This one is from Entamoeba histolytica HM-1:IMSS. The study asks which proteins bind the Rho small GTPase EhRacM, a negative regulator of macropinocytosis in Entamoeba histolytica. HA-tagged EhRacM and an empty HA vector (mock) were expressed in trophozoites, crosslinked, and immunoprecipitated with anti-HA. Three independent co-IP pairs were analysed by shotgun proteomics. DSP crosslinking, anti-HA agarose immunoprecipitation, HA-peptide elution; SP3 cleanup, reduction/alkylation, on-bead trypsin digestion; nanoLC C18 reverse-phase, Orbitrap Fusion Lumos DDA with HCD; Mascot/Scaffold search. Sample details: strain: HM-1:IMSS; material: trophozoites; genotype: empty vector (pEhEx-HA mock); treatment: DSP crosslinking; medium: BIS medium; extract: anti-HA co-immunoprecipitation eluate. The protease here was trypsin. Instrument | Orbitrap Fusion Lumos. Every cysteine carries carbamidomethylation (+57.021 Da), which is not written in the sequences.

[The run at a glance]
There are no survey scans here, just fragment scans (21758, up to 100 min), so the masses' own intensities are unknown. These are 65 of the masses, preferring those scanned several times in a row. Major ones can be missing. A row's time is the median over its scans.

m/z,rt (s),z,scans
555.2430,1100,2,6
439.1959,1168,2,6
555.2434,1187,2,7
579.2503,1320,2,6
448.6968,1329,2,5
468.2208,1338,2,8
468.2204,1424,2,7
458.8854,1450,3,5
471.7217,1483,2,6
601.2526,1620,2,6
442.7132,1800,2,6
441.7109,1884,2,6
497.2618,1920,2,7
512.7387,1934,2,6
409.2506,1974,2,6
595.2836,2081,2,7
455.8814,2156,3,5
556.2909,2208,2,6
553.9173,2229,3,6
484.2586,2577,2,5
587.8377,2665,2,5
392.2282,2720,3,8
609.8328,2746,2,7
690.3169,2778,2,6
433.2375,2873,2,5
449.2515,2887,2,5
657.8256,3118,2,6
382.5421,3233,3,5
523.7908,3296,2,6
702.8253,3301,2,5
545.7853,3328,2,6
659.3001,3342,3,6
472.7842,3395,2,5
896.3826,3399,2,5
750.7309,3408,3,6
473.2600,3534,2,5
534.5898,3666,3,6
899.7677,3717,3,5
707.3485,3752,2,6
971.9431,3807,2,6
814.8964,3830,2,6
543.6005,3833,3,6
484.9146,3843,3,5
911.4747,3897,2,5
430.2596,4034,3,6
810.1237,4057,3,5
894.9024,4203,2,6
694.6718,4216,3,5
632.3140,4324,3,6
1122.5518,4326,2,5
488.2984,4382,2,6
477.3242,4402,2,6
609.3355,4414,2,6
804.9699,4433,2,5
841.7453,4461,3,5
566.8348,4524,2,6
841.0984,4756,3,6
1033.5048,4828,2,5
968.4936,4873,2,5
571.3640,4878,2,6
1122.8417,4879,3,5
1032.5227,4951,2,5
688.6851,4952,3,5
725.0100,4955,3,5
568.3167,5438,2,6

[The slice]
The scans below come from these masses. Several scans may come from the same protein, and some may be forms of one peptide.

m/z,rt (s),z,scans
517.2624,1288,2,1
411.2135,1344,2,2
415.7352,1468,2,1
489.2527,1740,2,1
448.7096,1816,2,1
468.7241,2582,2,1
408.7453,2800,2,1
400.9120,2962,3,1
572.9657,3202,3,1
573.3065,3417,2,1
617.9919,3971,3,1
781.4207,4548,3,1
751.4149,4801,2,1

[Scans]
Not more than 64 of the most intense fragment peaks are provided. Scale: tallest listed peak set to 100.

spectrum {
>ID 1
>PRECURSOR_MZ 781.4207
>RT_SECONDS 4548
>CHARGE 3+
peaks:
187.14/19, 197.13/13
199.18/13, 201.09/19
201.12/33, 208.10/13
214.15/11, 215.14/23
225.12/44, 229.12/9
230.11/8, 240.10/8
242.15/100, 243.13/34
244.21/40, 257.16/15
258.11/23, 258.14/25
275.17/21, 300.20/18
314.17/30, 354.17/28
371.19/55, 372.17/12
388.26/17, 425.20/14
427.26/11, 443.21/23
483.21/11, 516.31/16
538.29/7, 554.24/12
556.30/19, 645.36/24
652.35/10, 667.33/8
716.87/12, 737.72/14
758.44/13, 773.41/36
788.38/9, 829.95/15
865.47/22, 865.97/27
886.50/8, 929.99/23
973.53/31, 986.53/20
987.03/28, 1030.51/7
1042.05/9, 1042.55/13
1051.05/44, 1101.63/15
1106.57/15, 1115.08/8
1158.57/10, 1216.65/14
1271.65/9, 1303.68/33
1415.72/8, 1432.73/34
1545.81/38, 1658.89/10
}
Explained peaks: 242.15 b2, 371.19 b3, 1051.05 y18++, 225.12 b2-NH3, 1545.81 y13, 773.41 y13++, 1432.73 y12, 243.13 internal EL, 1303.68 y11, 973.53 y8, 314.17 internal LEA, 354.17 b3-NH3, 987.03 y17++ iso1, 865.97 y15++ iso1, 258.14 y2-NH3, 645.36 y5, 443.21 internal ELEA, 929.99 y16++, 258.11 internal QE, 215.14 internal EL-CO, 865.47 y15++, 275.17 y2, 986.53 y17++, 201.09 internal EA, 388.26 y3, 516.31 y4, 1101.63 y9, 829.95 y14++, 257.16 y2-H2O, 1106.57 y19-NH3++, 1216.65 y10, 758.44 y6, 1042.55 y18-NH3++, 716.87 y12++, 214.15 a2, 427.26 internal LEAI, 652.35 y11++, 1658.89 y14, 1042.05 y18-H2O++, 240.10 internal QE-H2O, 886.50 y7, 230.11 internal QE-CO, 1115.08 y19++, 667.33 b6-NH3
Peptide call: IQELEAILESDKSQIEQLQK (prob. 0.99)

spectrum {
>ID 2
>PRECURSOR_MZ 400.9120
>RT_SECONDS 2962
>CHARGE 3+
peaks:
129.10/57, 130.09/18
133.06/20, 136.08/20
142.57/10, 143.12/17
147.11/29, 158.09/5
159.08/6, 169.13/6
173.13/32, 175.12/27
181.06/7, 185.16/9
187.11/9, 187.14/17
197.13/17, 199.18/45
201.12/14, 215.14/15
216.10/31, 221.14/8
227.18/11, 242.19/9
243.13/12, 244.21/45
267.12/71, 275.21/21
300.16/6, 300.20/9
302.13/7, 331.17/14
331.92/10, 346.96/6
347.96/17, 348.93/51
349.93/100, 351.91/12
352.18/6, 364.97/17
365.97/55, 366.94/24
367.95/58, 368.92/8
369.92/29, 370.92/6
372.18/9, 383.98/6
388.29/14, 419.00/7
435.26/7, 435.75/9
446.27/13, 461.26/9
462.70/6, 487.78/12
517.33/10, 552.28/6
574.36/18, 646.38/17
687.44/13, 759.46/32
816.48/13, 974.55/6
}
Explained peaks: 129.10 y1-H2O, 199.18 a2, 759.46 y6, 147.11 y1, 275.21 y2, 130.09 y1-NH3, 646.38 y5, 388.29 y3, 487.78 y8++, 227.18 b2, 517.33 y4, 435.75 y7-NH3++, 435.26 y7-H2O++, 974.55 y8
Peptide call: LLSQLEEIKK (prob. 0.99)

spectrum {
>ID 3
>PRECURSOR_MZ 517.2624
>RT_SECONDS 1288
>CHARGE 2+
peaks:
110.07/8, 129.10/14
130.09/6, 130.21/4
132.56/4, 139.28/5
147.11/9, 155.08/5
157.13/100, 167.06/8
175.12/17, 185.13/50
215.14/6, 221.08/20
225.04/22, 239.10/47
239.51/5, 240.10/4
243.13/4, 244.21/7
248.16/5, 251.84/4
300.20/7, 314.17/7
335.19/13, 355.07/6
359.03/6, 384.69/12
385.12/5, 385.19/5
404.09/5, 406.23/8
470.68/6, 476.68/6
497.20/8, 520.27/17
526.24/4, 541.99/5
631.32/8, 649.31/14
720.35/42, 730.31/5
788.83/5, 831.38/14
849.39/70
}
Explained peaks: 157.13 a2, 849.39 y8, 185.13 b2, 720.35 y7, 520.27 y5, 831.38 y8-H2O, 129.10 y1-H2O, 649.31 y6, 335.19 y3, 147.11 y1, 406.23 y4, 314.17 b3, 215.14 internal LE-CO, 130.09 y1-NH3, 248.16 y2, 243.13 internal LE
Peptide call: ALEAENASTK (prob. 0.99)

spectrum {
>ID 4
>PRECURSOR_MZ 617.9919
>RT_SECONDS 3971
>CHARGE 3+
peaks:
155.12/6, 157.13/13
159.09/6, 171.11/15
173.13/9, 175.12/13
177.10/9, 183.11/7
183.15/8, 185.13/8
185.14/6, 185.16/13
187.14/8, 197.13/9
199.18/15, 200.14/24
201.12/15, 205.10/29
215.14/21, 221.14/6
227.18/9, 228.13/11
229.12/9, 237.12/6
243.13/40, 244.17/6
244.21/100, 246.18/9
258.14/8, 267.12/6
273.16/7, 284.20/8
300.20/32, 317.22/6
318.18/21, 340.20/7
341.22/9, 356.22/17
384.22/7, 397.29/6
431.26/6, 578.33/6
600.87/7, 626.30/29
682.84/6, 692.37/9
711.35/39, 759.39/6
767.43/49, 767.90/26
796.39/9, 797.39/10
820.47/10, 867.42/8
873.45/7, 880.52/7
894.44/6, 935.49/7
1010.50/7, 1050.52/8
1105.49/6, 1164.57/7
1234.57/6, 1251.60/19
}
Explained peaks: 711.35 b13++, 626.30 y11++, 205.10 b2, 767.90 y14++, 318.18 b3, 1251.60 y11, 820.47 y7, 246.18 y2, 177.10 a2, 341.22 internal GILG, 692.37 y6, 284.20 internal GIL, 258.14 internal GIS, 1050.52 y9, 1164.57 y10, 935.49 y8, 682.84 y12++, 317.22 y3, 578.33 y5, 1234.57 y11-NH3, 431.26 b4
Peptide call: FGILGISNDDKNFNAVK (prob. 0.99)

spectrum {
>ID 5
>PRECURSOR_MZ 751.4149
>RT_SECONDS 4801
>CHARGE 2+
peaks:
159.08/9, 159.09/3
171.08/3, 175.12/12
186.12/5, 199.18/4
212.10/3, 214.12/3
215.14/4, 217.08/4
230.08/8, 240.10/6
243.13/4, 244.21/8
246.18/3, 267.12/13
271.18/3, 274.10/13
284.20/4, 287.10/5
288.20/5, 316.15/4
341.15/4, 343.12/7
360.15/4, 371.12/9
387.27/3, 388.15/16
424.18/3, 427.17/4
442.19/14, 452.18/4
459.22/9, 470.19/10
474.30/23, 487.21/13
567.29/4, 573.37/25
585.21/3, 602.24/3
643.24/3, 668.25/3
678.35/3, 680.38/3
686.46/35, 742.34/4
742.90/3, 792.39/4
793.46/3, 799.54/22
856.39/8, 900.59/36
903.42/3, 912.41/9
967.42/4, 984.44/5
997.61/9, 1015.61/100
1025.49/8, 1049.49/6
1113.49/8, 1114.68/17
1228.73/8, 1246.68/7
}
Explained peaks: 1015.61 y9, 900.59 y8, 686.46 y6, 573.37 y5, 474.30 y4, 799.54 y7, 1114.68 y10, 388.15 b4, 274.10 b3, 487.21 b5, 175.12 y1, 470.19 b5-NH3, 459.22 a5, 371.12 b4-NH3, 159.08 b2, 997.61 y9-H2O, 230.08 internal DN, 1228.73 y11, 288.20 y2, 186.12 internal NV-CO, 287.10 internal GDN, 217.08 internal DT, 316.15 internal VDT, 360.15 a4, 215.14 internal TL, 585.21 b6-NH3, 387.27 y3, 214.12 internal NV, 742.90 precursor-NH3++, 602.24 b6, 271.18 y2-NH3
Peptide call: TGDNVDTLLVSVIR (prob. 0.99)

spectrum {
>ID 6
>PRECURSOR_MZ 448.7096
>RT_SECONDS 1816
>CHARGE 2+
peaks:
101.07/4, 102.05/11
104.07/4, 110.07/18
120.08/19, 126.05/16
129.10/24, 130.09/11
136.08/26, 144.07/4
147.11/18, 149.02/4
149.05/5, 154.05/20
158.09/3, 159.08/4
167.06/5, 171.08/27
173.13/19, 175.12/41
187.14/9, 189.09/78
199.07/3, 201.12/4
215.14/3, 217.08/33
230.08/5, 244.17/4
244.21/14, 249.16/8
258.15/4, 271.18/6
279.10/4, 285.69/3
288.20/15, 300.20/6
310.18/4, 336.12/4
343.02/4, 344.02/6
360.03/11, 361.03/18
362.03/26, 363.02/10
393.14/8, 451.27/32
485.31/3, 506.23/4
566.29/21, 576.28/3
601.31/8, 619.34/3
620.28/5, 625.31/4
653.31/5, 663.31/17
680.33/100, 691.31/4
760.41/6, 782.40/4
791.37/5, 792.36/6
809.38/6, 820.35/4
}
Explained peaks: 680.33 y5, 189.09 a2, 175.12 y1, 217.08 b2, 451.27 y3, 136.08 imm Y, 566.29 y4, 663.31 y5-NH3, 288.20 y2, 102.05 imm E, 393.14 internal NDY, 271.18 y2-NH3, 809.38 y6, 791.37 y6-H2O, 230.08 internal ND, 279.10 internal DY, 199.07 b2-H2O, 158.09 y1-NH3
Peptide call: SENDYIR (prob. 0.99)

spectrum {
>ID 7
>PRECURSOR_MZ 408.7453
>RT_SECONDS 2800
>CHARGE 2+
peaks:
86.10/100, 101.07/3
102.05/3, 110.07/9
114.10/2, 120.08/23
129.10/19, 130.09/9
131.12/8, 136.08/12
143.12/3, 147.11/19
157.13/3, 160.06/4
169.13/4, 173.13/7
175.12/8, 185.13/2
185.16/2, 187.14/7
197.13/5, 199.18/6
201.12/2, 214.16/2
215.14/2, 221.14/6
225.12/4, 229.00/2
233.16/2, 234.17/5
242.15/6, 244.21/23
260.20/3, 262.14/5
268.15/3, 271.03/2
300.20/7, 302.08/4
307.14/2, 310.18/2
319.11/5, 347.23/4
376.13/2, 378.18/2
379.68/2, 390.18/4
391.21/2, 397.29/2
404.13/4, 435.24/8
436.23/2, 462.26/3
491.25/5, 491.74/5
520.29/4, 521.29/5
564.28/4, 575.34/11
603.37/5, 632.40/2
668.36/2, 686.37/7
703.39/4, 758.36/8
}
Explained peaks: 86.10 imm L/I, 129.10 y1-H2O, 147.11 y1, 575.34 y5, 130.09 y1-NH3, 686.37 y6-NH3, 242.15 b2, 347.23 y3, 225.12 b2-NH3, 101.07 imm Q, 462.26 y4, 260.20 y2, 214.16 a2
Peptide call: LQIDSLK (prob. 0.99)

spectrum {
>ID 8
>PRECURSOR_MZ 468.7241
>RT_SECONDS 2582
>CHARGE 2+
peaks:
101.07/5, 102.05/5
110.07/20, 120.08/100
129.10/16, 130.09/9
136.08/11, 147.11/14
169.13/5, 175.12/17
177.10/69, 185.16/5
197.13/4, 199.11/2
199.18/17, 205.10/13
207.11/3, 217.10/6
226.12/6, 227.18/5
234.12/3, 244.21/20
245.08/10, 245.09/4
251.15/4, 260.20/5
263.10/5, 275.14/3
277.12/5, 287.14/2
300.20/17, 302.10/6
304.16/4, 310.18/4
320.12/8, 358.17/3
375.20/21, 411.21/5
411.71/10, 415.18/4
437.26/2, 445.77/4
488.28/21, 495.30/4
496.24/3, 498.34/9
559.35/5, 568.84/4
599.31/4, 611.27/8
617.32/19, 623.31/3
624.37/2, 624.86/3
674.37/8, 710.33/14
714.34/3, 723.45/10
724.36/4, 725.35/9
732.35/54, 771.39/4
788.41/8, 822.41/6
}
Explained peaks: 120.08 imm F, 177.10 a2, 732.35 y6, 375.20 y3, 488.28 y4, 617.32 y5, 175.12 y1, 205.10 b2, 245.08 internal DE, 320.12 b3, 102.05 imm E, 263.10 internal FD, 304.16 y2, 599.31 y5-H2O, 358.17 y3-NH3, 714.34 y6-H2O, 287.14 y2-NH3
Peptide call: GFDEIAER (prob. 0.99)

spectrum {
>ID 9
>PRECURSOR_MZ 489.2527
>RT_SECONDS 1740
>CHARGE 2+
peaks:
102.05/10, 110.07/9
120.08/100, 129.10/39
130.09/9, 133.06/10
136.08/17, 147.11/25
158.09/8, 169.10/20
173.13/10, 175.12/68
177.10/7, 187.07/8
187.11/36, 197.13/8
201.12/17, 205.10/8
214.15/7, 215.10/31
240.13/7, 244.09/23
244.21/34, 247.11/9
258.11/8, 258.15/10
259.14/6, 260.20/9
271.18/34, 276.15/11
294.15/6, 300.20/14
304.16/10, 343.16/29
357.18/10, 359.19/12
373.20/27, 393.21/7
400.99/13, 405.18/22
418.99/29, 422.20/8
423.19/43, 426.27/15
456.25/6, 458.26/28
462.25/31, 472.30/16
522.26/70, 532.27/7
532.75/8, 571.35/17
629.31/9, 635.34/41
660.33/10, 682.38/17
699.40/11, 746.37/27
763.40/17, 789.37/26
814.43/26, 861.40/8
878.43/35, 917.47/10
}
Explained peaks: 522.26 y4, 423.19 y3, 635.34 y5, 129.10 y1-H2O, 187.11 a2, 878.43 y7, 215.10 b2, 343.16 b3, 458.26 y4-CH4SO, 746.37 y6-NH3, 373.20 y6-H2O++, 814.43 y7-CH4SO, 147.11 y1, 405.18 y3-H2O, 571.35 y5-CH4SO, 763.40 y6, 359.19 y3-CH4SO, 699.40 y6-CH4SO, 276.15 y2, 357.18 internal DQI, 102.05 imm E, 258.15 y2-H2O, 130.09 y1-NH3, 861.40 y7-NH3, 456.25 b4
Peptide call: VDQIVM(+15.99)EK (prob. 0.99)
Likely interfering peptide: FGEAM(+15.99)KEQVEER, charge 3, m/z 490.23; its peaks: 175.12 y1, 205.10 b2, 304.16 y2, 532.27 y4, 660.33 y5, 789.37 y6, 917.47 y7

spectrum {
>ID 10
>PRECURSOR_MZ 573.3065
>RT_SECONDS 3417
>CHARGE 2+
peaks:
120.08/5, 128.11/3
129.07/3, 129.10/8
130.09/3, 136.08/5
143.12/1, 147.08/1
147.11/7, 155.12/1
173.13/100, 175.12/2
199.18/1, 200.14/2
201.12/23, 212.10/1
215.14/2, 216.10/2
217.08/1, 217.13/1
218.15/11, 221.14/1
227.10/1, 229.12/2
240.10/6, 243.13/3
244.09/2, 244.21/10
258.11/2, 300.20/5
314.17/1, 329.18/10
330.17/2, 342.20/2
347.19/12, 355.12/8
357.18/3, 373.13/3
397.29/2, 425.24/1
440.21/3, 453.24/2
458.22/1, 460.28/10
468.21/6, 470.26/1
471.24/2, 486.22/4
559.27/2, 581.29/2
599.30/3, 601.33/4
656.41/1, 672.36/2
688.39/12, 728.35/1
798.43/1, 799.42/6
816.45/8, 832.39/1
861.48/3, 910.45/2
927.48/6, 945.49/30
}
Explained peaks: 173.13 a2, 945.49 y8, 201.12 b2, 688.39 y6, 347.19 y3, 218.15 y2, 460.28 y4, 329.18 y3-H2O, 355.12 internal EQD-H2O, 129.10 y1-H2O, 816.45 y7, 147.11 y1, 240.10 internal EQ-H2O, 799.42 b7, 927.48 y8-H2O, 486.22 internal IEQD, 440.21 b4-H2O, 130.09 y1-NH3, 243.13 internal IE, 373.13 internal EQD, 357.18 internal QDL, 330.17 b3, 258.11 internal EQ, 244.09 internal QD, 342.20 internal DLI, 471.24 internal DLIE, 910.45 b8-H2O, 200.14 y2-H2O, 215.14 internal IE-CO, 229.12 internal DL, 216.10 internal QD-CO, 314.17 internal IEA, 798.43 y7-H2O, 458.22 b4, 470.26 internal QDLI
Peptide call: SIEQDLIEAK (prob. 0.99)

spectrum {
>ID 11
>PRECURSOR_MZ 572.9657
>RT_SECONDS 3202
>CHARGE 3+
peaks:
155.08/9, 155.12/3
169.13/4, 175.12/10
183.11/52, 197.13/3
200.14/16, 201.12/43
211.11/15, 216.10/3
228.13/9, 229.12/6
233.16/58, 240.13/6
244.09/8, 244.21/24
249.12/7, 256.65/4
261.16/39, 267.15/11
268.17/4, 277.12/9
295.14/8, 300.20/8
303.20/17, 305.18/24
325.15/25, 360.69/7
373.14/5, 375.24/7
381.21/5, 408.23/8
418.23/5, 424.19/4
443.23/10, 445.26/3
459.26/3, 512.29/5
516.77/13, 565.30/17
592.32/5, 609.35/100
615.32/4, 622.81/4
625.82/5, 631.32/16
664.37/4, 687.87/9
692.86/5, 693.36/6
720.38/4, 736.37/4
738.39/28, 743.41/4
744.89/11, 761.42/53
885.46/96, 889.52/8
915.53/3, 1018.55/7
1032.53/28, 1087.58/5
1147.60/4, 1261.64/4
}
Explained peaks: 761.42 y7, 201.12 a2, 325.15 b3-H2O, 565.30 y5, 303.20 y3, 631.32 y11++, 211.11 b2-H2O, 744.89 y13++, 687.87 y12++, 889.52 y8, 1018.55 y9, 229.12 b2, 373.14 internal NEE, 381.21 y7++, 418.23 y4, 615.32 internal PVFDGV, 1261.64 y11, 622.81 y11-NH3++, 664.37 y6, 736.37 y13-NH3++, 1147.60 y10, 743.41 y7-H2O, 445.26 y8++
Peptide call: EVNLNEEKPVFDGVK (prob. 0.99)
Likely interfering peptide: IFFEPHSIR, charge 2, m/z 573.31; its peaks: 175.12 y1, 261.16 b2, 375.24 y3, 408.23 b3, 512.29 y4, 609.35 y5, 738.39 y6, 885.46 y7, 1032.53 y8

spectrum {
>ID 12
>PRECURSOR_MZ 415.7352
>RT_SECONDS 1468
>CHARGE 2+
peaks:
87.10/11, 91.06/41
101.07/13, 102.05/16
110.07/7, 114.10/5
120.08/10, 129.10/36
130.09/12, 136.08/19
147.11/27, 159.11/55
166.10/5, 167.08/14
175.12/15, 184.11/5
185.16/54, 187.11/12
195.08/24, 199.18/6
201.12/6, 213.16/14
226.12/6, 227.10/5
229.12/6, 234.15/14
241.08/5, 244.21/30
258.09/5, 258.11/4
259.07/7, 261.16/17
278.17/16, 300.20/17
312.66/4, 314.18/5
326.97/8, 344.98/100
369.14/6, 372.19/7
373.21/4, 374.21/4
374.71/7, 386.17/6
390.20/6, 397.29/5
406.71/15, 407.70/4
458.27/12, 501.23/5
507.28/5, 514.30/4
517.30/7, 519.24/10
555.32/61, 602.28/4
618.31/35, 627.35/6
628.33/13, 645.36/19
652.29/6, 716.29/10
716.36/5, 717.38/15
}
Explained peaks: 185.16 a2, 129.10 y1-H2O, 618.31 y5, 147.11 y1, 261.16 y2, 102.05 imm E, 717.38 y6, 213.16 b2, 130.09 y1-NH3, 519.24 y4, 372.19 y3-H2O, 390.20 y3, 501.23 y4-H2O
Peptide call: IVVEENK (prob. 0.99)

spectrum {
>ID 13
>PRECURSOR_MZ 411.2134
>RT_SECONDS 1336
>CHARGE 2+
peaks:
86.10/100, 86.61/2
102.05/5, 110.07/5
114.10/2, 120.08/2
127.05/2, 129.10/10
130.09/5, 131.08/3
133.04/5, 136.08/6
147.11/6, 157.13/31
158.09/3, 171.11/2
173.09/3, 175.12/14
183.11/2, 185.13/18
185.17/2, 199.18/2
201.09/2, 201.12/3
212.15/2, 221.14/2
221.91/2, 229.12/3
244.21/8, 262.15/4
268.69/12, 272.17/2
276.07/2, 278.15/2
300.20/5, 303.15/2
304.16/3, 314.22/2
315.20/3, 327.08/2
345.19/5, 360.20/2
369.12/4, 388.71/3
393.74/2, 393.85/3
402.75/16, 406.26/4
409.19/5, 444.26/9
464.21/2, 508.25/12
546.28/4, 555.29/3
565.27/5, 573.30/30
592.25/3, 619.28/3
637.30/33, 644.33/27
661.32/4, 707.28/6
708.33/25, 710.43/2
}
Explained peaks: 86.10 imm L/I, 637.30 y5, 157.13 a2, 573.30 y5-CH4SO, 644.33 y6-CH4SO, 708.33 y6, 185.13 b2, 175.12 y1, 508.25 y4, 444.26 y4-CH4SO, 102.05 imm E, 409.19 y3, 345.19 y3-CH4SO, 262.15 y2, 619.28 y5-H2O, 229.12 internal EV, 173.09 internal AE-CO, 158.09 y1-NH3, 201.12 internal EV-CO, 201.09 internal AE
Peptide call: LAEVM(+15.99)SR (prob. 0.99)

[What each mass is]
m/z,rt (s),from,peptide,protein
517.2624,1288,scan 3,ALEAENASTK,Uncharacterized protein (C4LXS8)
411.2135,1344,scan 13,LAEVM(+15.99)SR,Uncharacterized protein (C4LXS8)
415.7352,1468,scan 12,IVVEENK,Uncharacterized protein (C4LXS8)
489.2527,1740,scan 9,VDQIVM(+15.99)EK,Beta'-coat protein (C4LYY9)
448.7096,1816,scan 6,SENDYIR,Uncharacterized protein (C4LXS8)
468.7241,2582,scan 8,GFDEIAER,Beta'-coat protein (C4LYY9)
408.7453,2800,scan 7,LQIDSLK,Uncharacterized protein (C4LXS8)
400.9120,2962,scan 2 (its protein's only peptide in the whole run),LLSQLEEIKK,Uncharacterized protein (C4LZI7) (rests on one peptide)
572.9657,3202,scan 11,EVNLNEEKPVFDGVK,Beta'-coat protein (C4LYY9)
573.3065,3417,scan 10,SIEQDLIEAK,Beta'-coat protein (C4LYY9)
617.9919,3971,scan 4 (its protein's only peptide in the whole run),FGILGISNDDKNFNAVK,"Sodium/sulfate symporter, putative (C4M6M7) (rests on one peptide)"
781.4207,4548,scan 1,IQELEAILESDKSQIEQLQK,Uncharacterized protein (C4LXS8)
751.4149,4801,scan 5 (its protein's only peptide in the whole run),TGDNVDTLLVSVIR,Rab family GTPase (A0A8U0WQ17) (rests on one peptide)

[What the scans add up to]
- Scans 1, 3, 6, 7, 12 and 13: 6 peptides of Uncharacterized protein (EHI_087350, C4LXS8). These scans cover residues 83-96, 159-165, 223-232, 251-270 and 315-321 of its 493 residues.
- Scans 8, 9, 10 and 11: 4 peptides of Beta'-coat protein (EHI_118050, C4LYY9). These scans cover residues 750-757 and 802-834 of its 866 residues.